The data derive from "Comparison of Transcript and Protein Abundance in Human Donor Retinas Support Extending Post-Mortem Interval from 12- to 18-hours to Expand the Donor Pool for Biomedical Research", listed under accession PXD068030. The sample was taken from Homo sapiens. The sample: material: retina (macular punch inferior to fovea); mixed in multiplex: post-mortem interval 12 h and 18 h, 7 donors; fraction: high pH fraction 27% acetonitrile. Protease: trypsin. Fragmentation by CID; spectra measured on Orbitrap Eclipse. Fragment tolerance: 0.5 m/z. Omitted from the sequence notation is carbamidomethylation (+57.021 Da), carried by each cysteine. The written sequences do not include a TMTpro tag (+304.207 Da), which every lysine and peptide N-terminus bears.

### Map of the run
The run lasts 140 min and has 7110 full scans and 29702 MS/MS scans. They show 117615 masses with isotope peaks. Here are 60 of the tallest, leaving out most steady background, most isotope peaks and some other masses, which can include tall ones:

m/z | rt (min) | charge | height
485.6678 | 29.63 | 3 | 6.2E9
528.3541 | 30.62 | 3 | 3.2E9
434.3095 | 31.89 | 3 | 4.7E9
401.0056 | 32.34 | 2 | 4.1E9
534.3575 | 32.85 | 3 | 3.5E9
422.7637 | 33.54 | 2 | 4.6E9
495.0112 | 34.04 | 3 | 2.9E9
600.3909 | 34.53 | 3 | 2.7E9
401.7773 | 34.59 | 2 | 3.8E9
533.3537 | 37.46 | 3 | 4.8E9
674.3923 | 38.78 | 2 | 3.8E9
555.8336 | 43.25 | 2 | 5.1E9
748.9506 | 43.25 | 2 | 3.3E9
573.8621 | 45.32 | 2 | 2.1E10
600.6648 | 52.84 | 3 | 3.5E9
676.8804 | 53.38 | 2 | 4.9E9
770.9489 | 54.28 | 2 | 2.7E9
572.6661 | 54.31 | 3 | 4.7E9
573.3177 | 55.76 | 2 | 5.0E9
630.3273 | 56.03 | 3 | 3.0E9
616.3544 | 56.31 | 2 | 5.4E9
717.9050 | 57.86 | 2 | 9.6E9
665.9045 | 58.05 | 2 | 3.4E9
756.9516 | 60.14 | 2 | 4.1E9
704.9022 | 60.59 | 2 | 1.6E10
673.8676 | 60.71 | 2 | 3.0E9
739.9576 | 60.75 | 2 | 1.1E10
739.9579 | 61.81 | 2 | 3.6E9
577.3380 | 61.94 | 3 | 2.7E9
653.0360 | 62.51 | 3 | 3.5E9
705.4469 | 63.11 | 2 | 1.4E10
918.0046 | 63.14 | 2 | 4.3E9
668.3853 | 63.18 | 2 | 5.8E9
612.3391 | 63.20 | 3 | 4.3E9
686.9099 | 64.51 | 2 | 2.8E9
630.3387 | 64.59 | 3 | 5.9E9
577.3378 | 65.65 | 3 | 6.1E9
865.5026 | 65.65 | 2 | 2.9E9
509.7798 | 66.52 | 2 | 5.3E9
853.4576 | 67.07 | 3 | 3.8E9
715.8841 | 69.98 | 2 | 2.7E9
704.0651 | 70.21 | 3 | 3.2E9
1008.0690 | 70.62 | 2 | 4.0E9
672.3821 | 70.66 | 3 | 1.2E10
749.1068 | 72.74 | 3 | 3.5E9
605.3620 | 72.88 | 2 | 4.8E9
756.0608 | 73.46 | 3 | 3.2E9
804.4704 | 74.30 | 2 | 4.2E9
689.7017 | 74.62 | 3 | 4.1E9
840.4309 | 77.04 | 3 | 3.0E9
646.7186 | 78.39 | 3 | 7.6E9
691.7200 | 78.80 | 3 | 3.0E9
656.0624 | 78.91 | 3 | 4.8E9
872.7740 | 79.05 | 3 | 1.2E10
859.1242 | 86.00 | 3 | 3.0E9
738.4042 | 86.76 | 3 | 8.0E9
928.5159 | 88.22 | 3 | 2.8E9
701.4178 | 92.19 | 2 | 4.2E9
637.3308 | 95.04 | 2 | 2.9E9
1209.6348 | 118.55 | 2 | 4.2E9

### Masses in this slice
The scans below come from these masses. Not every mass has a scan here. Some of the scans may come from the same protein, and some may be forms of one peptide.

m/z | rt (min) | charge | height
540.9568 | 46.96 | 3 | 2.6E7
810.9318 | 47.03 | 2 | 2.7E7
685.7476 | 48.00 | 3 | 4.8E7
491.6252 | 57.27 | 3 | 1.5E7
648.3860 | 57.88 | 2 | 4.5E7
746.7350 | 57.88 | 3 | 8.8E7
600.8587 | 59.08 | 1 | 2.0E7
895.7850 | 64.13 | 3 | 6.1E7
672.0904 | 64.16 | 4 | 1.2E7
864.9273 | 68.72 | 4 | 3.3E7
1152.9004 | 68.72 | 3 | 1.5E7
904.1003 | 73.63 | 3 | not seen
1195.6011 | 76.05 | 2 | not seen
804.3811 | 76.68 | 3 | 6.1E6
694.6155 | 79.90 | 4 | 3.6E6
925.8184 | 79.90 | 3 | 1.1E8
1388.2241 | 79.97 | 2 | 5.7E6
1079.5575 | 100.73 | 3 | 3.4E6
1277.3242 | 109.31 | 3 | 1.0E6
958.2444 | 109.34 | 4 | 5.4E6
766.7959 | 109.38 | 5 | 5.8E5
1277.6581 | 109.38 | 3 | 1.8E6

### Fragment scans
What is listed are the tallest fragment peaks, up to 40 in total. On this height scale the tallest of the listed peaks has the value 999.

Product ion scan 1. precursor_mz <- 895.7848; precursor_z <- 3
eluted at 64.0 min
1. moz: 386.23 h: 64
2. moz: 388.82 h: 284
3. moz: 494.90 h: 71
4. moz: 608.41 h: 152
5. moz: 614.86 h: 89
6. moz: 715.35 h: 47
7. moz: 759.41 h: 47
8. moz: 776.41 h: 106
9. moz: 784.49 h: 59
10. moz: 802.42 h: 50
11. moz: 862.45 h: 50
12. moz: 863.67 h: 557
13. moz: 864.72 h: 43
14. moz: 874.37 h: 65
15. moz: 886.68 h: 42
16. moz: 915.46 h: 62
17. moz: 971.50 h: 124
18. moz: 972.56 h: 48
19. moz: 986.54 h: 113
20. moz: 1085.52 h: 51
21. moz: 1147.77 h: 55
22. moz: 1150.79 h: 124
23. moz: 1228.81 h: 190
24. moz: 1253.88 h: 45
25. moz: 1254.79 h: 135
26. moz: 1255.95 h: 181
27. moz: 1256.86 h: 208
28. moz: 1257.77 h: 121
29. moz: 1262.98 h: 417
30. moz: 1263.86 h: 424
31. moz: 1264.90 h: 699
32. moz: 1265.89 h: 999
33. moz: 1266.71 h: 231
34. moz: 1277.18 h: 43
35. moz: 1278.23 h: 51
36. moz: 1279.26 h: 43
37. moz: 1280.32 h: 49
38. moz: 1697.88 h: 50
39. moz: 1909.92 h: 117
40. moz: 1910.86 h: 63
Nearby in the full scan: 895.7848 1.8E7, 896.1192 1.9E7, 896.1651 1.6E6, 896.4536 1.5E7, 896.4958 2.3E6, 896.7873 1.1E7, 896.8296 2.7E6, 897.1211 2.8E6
Putative peptide: SCYSLANQLELNPDFSRPNR
Match confidence: 99%
Source protein: Glycogen debranching enzyme (AGL, P35573)
Annotation: 386.23 -> y3 | 776.41 -> y6 | 388.82 -> y6++ | 494.90 -> y8++ | 608.41 -> y10++ | 1147.77 -> y19++ | 715.35 -> b3 | 802.42 -> b4 | 915.46 -> b5 | 986.54 -> b6 | 614.86 -> b8++ | 1697.88 -> b12 | 1909.92 -> b14 | 1150.79 -> b17++ | 1255.95 -> b19++ | 759.41 -> y6-NH3 | 874.37 -> y7-NH3 | 971.50 -> y8-NH3 | 1085.52 -> y9-NH3 | 972.56 -> y8-NH3 isotope | 1910.86 -> b14 isotope

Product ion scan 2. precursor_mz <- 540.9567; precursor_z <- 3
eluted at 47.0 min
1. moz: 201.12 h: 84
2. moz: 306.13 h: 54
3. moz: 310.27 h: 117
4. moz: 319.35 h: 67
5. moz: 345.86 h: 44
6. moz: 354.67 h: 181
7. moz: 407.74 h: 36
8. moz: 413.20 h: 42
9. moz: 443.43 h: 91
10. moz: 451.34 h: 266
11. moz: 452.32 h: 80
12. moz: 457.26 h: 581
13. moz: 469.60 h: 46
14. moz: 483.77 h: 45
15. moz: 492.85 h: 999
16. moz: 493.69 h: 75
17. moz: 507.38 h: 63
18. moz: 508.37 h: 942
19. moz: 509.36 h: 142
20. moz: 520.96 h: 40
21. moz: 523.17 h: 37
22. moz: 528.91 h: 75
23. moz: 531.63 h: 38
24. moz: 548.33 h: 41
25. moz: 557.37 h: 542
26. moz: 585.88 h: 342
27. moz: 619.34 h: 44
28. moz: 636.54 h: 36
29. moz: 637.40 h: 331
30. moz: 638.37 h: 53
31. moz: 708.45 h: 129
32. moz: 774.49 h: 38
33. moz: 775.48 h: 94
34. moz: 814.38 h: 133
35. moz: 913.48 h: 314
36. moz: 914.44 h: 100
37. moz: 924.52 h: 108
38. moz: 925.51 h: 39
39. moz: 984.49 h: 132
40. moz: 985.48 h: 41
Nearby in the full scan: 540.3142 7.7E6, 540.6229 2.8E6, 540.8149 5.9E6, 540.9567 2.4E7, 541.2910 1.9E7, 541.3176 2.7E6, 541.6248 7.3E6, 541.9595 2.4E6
Putative peptide: FSCDVAEGK
Match confidence: 99%
Source protein: Glycogen debranching enzyme (AGL, P35573)
Annotation: 451.34 -> y1 | 508.37 -> y2 | 637.40 -> y3 | 319.35 -> y3++ | 708.45 -> y4 | 354.67 -> y4++ | 452.32 -> b1 | 814.38 -> b4 | 407.74 -> b4++ | 913.48 -> b5 | 457.26 -> b5++ | 984.49 -> b6 | 492.85 -> b6++ | 557.37 -> b7++ | 619.34 -> y3-H2O | 345.86 -> y4-H2O++ | 483.77 -> b6-H2O++ | 548.33 -> b7-H2O++ | 509.36 -> y2 isotope | 638.37 -> y3 isotope | 914.44 -> b5 isotope | 985.48 -> b6 isotope

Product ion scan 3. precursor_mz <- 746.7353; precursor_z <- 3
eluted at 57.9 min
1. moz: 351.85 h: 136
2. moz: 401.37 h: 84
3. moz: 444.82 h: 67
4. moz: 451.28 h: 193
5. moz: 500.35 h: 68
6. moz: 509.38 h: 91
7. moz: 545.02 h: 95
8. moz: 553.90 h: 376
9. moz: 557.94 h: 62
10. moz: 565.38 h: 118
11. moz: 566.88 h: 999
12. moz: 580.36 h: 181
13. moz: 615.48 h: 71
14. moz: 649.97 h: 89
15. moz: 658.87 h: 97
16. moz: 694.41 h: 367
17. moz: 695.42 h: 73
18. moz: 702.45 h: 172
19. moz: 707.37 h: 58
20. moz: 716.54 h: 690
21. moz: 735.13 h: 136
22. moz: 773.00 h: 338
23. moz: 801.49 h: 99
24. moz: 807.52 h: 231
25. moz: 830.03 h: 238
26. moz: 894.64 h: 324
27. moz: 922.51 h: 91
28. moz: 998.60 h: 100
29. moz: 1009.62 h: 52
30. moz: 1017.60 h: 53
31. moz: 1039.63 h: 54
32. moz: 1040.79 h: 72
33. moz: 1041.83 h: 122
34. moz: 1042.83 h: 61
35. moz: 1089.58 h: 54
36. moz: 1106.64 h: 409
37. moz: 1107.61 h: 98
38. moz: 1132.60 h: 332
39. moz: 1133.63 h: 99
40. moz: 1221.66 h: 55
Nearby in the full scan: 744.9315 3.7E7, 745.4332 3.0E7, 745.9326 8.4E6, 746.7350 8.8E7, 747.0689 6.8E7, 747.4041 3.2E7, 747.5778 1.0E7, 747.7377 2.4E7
Putative peptide: LFHVSEDPSDLNEK
Match confidence: 99%
Source protein: Glycogen debranching enzyme (AGL, P35573)
Annotation: 451.28 -> y1 | 580.36 -> y2 | 694.41 -> y3 | 807.52 -> y4 | 922.51 -> y5 | 1009.62 -> y6 | 1106.64 -> y7 | 553.90 -> y7++ | 1221.66 -> y8 | 565.38 -> b2 | 702.45 -> b3 | 351.85 -> b3++ | 801.49 -> b4 | 401.37 -> b4++ | 444.82 -> b5++ | 1017.60 -> b6 | 509.38 -> b6++ | 1132.60 -> b7 | 566.88 -> b7++ | 615.48 -> b8++ | 658.87 -> b9++ | 716.54 -> b10++ | 773.00 -> b11++ | 830.03 -> b12++ | 894.64 -> b13++ | 1089.58 -> y7-NH3 | 545.02 -> y7-H2O++ | 557.94 -> b7-H2O++ | 649.97 -> b9-H2O++ | 707.37 -> b10-H2O++ | 695.42 -> y3 isotope | 1107.61 -> y7 isotope | 1133.63 -> b7 isotope

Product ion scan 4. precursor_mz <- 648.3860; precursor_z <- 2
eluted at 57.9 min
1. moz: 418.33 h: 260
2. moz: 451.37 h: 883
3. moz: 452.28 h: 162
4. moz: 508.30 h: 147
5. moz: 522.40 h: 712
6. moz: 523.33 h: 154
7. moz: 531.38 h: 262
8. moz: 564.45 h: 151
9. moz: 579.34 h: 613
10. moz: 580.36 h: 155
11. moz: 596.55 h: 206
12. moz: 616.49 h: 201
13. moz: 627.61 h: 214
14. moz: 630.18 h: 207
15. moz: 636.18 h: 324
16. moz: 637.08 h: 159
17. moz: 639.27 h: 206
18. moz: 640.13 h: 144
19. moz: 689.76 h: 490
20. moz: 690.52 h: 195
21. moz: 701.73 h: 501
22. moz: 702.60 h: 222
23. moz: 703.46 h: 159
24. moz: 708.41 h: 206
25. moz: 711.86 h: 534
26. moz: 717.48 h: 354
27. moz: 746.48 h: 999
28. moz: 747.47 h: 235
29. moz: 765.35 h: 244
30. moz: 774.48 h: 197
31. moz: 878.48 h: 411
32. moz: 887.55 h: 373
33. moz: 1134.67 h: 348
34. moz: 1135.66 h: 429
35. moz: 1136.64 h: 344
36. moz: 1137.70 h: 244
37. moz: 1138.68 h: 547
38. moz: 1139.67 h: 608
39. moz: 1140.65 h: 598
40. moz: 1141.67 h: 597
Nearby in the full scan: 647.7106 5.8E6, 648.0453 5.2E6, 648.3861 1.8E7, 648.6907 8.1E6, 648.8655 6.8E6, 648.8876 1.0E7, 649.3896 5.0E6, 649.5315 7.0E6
Putative peptide: LLGEGIYAR
Match confidence: 99%
Source protein: Glycogen debranching enzyme (AGL, P35573)
Annotation: 522.40 -> y4 | 579.34 -> y5 | 708.41 -> y6 | 765.35 -> y7 | 878.48 -> y8 | 418.33 -> b1 | 531.38 -> b2 | 717.48 -> b4 | 774.48 -> b5 | 887.55 -> b6 | 639.27 -> prec-H2O++ | 523.33 -> y4 isotope | 580.36 -> y5 isotope

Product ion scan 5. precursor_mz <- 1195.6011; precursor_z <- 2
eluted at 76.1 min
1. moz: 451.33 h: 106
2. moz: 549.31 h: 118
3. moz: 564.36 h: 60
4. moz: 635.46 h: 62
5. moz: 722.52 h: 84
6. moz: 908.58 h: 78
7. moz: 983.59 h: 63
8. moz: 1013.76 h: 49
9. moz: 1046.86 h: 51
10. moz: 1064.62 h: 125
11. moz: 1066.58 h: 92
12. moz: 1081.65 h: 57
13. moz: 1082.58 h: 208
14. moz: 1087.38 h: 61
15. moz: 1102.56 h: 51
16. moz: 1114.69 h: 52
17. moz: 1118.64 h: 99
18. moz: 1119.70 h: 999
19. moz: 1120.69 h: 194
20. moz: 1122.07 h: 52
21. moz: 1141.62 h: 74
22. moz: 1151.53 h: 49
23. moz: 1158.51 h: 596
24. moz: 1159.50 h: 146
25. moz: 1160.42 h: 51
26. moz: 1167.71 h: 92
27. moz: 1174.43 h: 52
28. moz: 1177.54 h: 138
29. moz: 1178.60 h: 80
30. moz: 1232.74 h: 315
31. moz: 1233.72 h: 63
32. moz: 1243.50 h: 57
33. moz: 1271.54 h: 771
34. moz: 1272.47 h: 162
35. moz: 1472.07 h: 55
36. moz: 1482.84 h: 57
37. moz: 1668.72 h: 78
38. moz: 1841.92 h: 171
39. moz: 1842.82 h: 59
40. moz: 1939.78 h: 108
Putative peptide: EDGGGCYDIPNWSALK
Match confidence: 99%
Source protein: Glycogen debranching enzyme (AGL, P35573)
Annotation: 451.33 -> y1 | 564.36 -> y2 | 635.46 -> y3 | 722.52 -> y4 | 908.58 -> y5 | 1119.70 -> y7 | 1232.74 -> y8 | 1841.92 -> y14 | 549.31 -> b2 | 1158.51 -> b8 | 1271.54 -> b9 | 1482.84 -> b11 | 1668.72 -> b12 | 1939.78 -> b15 | 1102.56 -> y7-NH3 | 1243.50 -> a9 | 1120.69 -> y7 isotope | 1159.50 -> b8 isotope | 1233.72 -> y8 isotope | 1272.47 -> b9 isotope | 1842.82 -> y14 isotope

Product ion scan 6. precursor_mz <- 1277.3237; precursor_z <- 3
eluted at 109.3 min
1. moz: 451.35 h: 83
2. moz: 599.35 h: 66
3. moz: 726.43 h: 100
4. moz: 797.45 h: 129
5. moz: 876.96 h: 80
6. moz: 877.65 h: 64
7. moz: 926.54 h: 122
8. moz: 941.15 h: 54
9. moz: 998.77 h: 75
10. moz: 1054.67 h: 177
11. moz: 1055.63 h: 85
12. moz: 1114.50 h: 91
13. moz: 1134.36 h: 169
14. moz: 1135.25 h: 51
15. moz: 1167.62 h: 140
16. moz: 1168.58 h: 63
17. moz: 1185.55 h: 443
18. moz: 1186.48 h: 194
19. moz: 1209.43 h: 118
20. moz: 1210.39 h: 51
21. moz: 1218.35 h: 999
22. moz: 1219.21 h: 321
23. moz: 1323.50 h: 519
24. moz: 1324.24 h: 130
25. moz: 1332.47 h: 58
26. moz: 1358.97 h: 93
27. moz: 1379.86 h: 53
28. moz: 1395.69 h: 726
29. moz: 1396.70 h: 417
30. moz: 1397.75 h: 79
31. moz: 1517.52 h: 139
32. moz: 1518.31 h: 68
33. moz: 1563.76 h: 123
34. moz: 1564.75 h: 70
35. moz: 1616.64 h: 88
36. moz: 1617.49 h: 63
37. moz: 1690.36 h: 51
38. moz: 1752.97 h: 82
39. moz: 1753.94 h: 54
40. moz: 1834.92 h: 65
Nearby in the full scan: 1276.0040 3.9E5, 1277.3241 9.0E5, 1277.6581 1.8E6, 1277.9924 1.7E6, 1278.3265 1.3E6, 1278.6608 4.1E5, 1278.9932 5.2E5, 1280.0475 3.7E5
Putative peptide: MYPTDDSAPLPAGTLDQPLFEVIQEAM[Oxidation]QK
Match confidence: 99%
Source protein: Glycogen debranching enzyme (AGL, P35573)
Annotation: 451.35 -> y1 | 726.43 -> y3 | 926.54 -> y5 | 1054.67 -> y6 | 1167.62 -> y7 | 1752.97 -> y12 | 876.96 -> y12++ | 941.15 -> y13++ | 998.77 -> y14++ | 1134.36 -> y17++ | 1323.50 -> y21++ | 1358.97 -> y22++ | 1616.64 -> y27++ | 599.35 -> b2 | 1114.50 -> b7 | 1185.55 -> b8 | 1563.76 -> b12 | 1834.92 -> b15 | 1332.47 -> b22++ | 1690.36 -> b28++ | 1379.86 -> b23-H2O++ | 797.45 -> y4 or b4 | 1209.43 -> y19-H2O++ or b20-H2O++ | 1218.35 -> y19++ or b20++ | 1395.69 -> b10 or y9 | 1517.52 -> y25++ or b25++ | 1055.63 -> y6 isotope | 1168.58 -> y7 isotope | 1186.48 -> b8 isotope | 1564.75 -> b12 isotope | 1753.94 -> y12 isotope

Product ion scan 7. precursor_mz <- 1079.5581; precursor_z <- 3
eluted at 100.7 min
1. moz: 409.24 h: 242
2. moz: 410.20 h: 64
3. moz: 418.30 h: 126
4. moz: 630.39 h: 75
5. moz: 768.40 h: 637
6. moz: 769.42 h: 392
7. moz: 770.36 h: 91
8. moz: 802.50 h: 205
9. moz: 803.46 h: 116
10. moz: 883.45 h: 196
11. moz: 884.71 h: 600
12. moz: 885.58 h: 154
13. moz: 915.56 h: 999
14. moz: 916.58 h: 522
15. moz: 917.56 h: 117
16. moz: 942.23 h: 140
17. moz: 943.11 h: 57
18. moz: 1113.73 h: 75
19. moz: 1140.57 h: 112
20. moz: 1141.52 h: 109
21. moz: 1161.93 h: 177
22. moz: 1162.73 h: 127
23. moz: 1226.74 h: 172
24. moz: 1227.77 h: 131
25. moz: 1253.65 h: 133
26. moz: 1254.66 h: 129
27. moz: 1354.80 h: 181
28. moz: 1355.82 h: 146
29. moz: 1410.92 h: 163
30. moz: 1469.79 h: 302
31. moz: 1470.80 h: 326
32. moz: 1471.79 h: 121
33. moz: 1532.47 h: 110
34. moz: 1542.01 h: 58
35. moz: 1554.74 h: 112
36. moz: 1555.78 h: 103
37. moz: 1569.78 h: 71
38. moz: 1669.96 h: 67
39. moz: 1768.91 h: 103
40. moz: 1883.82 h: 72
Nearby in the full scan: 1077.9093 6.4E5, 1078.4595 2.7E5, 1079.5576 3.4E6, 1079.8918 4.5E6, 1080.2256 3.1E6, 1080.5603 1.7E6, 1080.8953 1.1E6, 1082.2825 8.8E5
Putative peptide: LPDTALPTLQN[Deamidated]GAAVTDLAWDPFDPHR
Match confidence: 30%
Source protein: Isoform 3 of Coronin-7 (CORO7, P57737-3) (or a close relative), if the peptide is right
Annotation: 409.24 -> y3 | 768.40 -> y6 | 883.45 -> y7 | 1140.57 -> y9 | 1253.65 -> y10 | 942.23 -> y17++ | 1161.93 -> y21++ | 418.30 -> b1 | 630.39 -> b3 | 802.50 -> b5 | 915.56 -> b6 | 1113.73 -> b8 | 1226.74 -> b9 | 1354.80 -> b10 | 884.71 -> b15++ or y16++ | 1469.79 -> b11 or y12 | 410.20 -> y3 isotope | 769.42 -> y6 isotope | 803.46 -> b5 isotope | 916.58 -> b6 isotope | 1227.77 -> b9 isotope | 1254.66 -> y10 isotope | 1355.82 -> b10 isotope

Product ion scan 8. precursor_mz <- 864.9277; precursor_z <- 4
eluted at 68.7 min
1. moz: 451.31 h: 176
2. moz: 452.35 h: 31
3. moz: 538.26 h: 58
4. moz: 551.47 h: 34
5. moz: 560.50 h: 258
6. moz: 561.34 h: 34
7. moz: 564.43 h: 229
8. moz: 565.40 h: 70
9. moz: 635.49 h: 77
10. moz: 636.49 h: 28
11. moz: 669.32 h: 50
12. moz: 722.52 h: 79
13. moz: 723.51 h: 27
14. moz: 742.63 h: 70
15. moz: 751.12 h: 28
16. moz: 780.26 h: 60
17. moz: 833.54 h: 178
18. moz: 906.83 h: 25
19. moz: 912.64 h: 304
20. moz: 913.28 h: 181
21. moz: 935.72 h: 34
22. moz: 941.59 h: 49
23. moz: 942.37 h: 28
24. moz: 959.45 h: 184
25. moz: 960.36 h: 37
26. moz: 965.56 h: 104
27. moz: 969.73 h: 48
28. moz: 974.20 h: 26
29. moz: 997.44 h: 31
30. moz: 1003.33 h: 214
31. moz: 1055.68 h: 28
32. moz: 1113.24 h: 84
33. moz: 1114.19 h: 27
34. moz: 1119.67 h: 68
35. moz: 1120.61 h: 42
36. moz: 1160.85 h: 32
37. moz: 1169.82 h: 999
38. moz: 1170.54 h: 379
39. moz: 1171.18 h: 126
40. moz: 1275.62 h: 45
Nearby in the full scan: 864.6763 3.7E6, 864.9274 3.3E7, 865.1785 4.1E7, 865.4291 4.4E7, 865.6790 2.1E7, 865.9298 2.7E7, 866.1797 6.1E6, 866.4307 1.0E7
Against scan 5, the neutral mass is about 1066.49 Da heavier. Shared peaks include that scan's y1, y2, y3, y4 and y7.
Putative peptide: CESEEKEDGGGCYDIPNWSALK
Match confidence: 90%
Source protein: Glycogen debranching enzyme (AGL, P35573)
Annotation: 451.31 -> y1 | 564.43 -> y2 | 635.49 -> y3 | 722.52 -> y4 | 1119.67 -> y7 | 560.50 -> y7++ | 974.20 -> b12++ | 1055.68 -> b13++ | 1113.24 -> b14++ | 1169.82 -> b15++ | 912.64 -> y14-H2O++ | 452.35 -> y1 isotope | 565.40 -> y2 isotope | 636.49 -> y3 isotope | 723.51 -> y4 isotope | 1120.61 -> y7 isotope

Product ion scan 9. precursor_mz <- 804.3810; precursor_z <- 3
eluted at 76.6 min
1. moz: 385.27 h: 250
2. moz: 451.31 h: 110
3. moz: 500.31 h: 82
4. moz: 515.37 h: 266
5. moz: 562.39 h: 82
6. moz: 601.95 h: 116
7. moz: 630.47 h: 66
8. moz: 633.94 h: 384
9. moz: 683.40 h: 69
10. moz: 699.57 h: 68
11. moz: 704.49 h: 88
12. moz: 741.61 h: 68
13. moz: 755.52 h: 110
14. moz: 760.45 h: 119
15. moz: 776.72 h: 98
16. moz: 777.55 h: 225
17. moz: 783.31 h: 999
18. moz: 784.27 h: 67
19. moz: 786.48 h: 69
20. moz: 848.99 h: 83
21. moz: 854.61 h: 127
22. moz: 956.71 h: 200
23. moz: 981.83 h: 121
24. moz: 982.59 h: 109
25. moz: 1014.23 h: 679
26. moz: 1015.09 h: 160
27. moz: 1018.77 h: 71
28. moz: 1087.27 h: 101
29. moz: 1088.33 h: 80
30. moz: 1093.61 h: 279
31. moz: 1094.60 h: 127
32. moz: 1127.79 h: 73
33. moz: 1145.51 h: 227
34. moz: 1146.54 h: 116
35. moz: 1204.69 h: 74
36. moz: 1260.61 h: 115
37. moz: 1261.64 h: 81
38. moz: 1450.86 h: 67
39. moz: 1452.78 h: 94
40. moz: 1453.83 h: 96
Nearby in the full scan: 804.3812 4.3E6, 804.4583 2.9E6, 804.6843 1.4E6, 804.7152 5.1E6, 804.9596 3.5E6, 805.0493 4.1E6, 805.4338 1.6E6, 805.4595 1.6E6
Putative peptide: ACFLM[Oxidation]AHN[Deamidated]GWVMGDDPLR
Match confidence: 95%
Source protein: Glycogen debranching enzyme (AGL, P35573)
Annotation: 385.27 -> y3 | 500.31 -> y4 | 1145.51 -> y10 | 1260.61 -> y11 | 699.57 -> y12++ | 1018.77 -> y17++ | 683.40 -> b3 | 633.94 -> b8++ | 755.52 -> b10++ | 956.71 -> b14++ | 1014.23 -> b15++ | 786.48 -> y7-NH3 | 1146.54 -> y10 isotope | 1261.64 -> y11 isotope

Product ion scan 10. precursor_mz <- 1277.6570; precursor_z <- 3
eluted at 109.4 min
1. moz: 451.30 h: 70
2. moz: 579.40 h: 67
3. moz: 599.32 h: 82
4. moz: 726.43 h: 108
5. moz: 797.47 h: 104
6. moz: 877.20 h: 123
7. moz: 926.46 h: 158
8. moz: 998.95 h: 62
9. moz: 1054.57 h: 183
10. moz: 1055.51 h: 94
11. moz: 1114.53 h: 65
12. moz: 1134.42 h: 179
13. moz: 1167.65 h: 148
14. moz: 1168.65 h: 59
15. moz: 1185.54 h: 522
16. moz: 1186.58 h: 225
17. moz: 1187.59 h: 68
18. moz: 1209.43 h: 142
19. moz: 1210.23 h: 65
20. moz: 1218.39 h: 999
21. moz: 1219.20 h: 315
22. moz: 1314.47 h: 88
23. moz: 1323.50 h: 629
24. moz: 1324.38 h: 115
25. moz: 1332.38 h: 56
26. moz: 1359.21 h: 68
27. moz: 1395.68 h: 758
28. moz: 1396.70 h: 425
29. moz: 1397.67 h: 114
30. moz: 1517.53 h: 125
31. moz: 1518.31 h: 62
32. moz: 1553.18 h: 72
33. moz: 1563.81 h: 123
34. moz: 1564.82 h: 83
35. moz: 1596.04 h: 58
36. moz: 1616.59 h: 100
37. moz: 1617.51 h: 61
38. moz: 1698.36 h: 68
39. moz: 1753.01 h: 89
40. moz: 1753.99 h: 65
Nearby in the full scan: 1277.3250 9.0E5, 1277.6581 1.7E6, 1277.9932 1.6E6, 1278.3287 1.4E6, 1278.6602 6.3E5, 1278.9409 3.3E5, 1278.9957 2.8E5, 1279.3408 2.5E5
Putative peptide: MYPTDDSAPLPAGTLDQPLFEVIQEAM[Oxidation]QK selected as M+1
Match confidence: 90%
Source protein: Glycogen debranching enzyme (AGL, P35573)
Annotation: 451.30 -> y1 | 579.40 -> y2 | 726.43 -> y3 | 926.46 -> y5 | 1054.57 -> y6 | 1167.65 -> y7 | 1753.01 -> y12 | 877.20 -> y12++ | 998.95 -> y14++ | 1134.42 -> y17++ | 1323.50 -> y21++ | 1359.21 -> y22++ | 1616.59 -> y27++ | 599.32 -> b2 | 1114.53 -> b7 | 1185.54 -> b8 | 1563.81 -> b12 | 1332.38 -> b22++ | 1314.47 -> y21-H2O++ | 797.47 -> y4 or b4 | 1218.39 -> y19++ or b20++ | 1395.68 -> b10 or y9 | 1517.53 -> y25++ or b25++ | 1055.51 -> y6 isotope | 1168.65 -> y7 isotope | 1186.58 -> b8 isotope | 1564.82 -> b12 isotope | 1753.99 -> y12 isotope

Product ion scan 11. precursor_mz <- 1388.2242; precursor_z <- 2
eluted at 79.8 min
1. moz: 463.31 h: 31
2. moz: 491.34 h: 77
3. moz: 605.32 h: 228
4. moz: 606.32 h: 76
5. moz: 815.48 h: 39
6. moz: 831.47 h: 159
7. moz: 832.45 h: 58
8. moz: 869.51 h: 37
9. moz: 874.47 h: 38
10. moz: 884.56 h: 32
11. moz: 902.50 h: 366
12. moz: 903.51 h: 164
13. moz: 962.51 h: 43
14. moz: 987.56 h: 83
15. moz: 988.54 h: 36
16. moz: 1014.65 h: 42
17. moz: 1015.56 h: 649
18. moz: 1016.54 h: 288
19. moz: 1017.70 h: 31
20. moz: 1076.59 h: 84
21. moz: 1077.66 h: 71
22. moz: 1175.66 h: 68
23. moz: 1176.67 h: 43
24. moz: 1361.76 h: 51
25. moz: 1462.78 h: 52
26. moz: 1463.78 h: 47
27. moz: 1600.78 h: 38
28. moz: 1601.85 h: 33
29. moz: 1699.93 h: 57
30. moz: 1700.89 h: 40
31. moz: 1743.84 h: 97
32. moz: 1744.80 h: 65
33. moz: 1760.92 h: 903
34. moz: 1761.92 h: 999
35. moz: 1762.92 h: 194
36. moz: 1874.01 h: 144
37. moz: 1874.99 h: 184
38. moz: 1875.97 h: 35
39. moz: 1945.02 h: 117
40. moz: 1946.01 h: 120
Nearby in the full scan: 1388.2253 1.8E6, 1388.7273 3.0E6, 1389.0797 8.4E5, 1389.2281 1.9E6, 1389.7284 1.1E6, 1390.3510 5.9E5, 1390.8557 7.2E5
Putative peptide: WNPEALPSNTGEVNFQSGIIAAR
Match confidence: 99%
Source protein: Glycogen debranching enzyme (AGL, P35573)
Annotation: 815.48 -> y8 | 962.51 -> y9 | 1076.59 -> y10 | 1175.66 -> y11 | 1361.76 -> y13 | 1462.78 -> y14 | 1760.92 -> y17 | 1874.01 -> y18 | 1945.02 -> y19 | 491.34 -> b1 | 605.32 -> b2 | 831.47 -> b4 | 902.50 -> b5 | 1015.56 -> b6 | 1600.78 -> b12 | 1699.93 -> b13 | 1743.84 -> y17-NH3 | 884.56 -> b5-H2O | 463.31 -> a1 | 874.47 -> a5 | 987.56 -> a6 | 606.32 -> b2 isotope | 903.51 -> b5 isotope | 1016.54 -> b6 isotope | 1077.66 -> y10 isotope | 1176.67 -> y11 isotope | 1463.78 -> y14 isotope | 1601.85 -> b12 isotope | 1700.89 -> b13 isotope | 1744.80 -> y17-NH3 isotope | 1761.92 -> y17 isotope | 1874.99 -> y18 isotope | 1946.01 -> y19 isotope

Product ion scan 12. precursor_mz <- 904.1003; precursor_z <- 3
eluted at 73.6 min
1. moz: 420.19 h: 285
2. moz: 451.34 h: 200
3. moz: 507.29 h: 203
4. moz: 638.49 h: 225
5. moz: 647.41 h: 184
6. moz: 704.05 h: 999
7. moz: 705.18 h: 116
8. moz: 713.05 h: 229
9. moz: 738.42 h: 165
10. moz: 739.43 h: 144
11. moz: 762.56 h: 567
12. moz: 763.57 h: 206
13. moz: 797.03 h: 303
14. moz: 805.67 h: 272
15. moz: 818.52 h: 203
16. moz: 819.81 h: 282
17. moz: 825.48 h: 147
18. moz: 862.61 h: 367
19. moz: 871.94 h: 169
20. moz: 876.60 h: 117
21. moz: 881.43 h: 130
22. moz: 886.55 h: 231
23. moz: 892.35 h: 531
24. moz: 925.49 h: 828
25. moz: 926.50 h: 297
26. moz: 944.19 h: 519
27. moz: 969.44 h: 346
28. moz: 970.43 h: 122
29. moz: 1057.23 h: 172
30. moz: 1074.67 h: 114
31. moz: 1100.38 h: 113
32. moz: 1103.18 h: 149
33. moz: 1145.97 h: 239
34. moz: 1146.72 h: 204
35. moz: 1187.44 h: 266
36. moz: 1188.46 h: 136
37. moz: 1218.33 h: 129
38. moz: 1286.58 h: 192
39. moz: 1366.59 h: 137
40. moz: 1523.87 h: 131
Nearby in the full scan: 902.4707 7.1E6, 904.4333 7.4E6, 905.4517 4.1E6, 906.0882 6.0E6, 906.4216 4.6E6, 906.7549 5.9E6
Putative peptide: SAYDALPSTTIVSMACCASGSTR
Match confidence: 90%
Source protein: Glycogen debranching enzyme (AGL, P35573)
Annotation: 420.19 -> y4 | 507.29 -> y5 | 738.42 -> y7 | 969.44 -> y9 | 1100.38 -> y10 | 1187.44 -> y11 | 1286.58 -> y12 | 925.49 -> b6 | 713.05 -> b11++ | 1523.87 -> b12 | 762.56 -> b12++ | 871.94 -> b14++ | 1145.97 -> b19++ | 1218.33 -> b21++ | 881.43 -> y8-NH3 | 704.05 -> b11-H2O++ | 797.03 -> b13-H2O++ | 862.61 -> b14-H2O++ | 926.50 -> b6 isotope | 970.43 -> y9 isotope | 1188.46 -> y11 isotope

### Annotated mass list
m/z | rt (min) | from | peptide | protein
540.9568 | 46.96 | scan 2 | FSCDVAEGK | AGL
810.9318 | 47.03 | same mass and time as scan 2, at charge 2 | FSCDVAEGK | AGL
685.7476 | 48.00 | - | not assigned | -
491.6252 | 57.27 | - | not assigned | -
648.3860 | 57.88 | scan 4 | LLGEGIYAR | AGL
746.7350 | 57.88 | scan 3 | LFHVSEDPSDLNEK | AGL
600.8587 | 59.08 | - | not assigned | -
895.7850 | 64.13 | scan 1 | SCYSLANQLELNPDFSRPNR | AGL
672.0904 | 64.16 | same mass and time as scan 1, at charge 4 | SCYSLANQLELNPDFSRPNR | AGL
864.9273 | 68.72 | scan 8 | CESEEKEDGGGCYDIPNWSALK | AGL
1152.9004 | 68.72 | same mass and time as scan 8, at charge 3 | CESEEKEDGGGCYDIPNWSALK | AGL
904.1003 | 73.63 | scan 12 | SAYDALPSTTIVSMACCASGSTR | AGL
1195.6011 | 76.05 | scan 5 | EDGGGCYDIPNWSALK | AGL
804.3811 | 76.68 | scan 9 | ACFLM[Oxidation]AHN[Deamidated]GWVMGDDPLR | AGL
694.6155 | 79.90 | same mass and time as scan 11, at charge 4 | WNPEALPSNTGEVNFQSGIIAAR | AGL
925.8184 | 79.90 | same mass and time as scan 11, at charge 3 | WNPEALPSNTGEVNFQSGIIAAR | AGL
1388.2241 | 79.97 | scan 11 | WNPEALPSNTGEVNFQSGIIAAR | AGL
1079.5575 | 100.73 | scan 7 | LPDTALPTLQN[Deamidated]GAAVTDLAWDPFDPHR (only a guess) | CORO7 (or a close relative), if the peptide is right
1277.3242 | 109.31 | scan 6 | MYPTDDSAPLPAGTLDQPLFEVIQEAM[Oxidation]QK | AGL
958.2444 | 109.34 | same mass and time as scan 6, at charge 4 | MYPTDDSAPLPAGTLDQPLFEVIQEAM[Oxidation]QK | AGL
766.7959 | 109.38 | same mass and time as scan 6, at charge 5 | MYPTDDSAPLPAGTLDQPLFEVIQEAM[Oxidation]QK | AGL
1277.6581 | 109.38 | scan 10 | MYPTDDSAPLPAGTLDQPLFEVIQEAM[Oxidation]QK selected as M+1 | AGL

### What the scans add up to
- Scans 1, 2, 3, 4, 5, 6, 8, 9, 10, 11 and 12: 10 peptides of Glycogen debranching enzyme (AGL, P35573). These scans cover residues 171-190, 257-265, 452-469, 636-658, 680-702, 911-932, 1139-1147, 1182-1210 and 1338-1351 of its 1532 residues.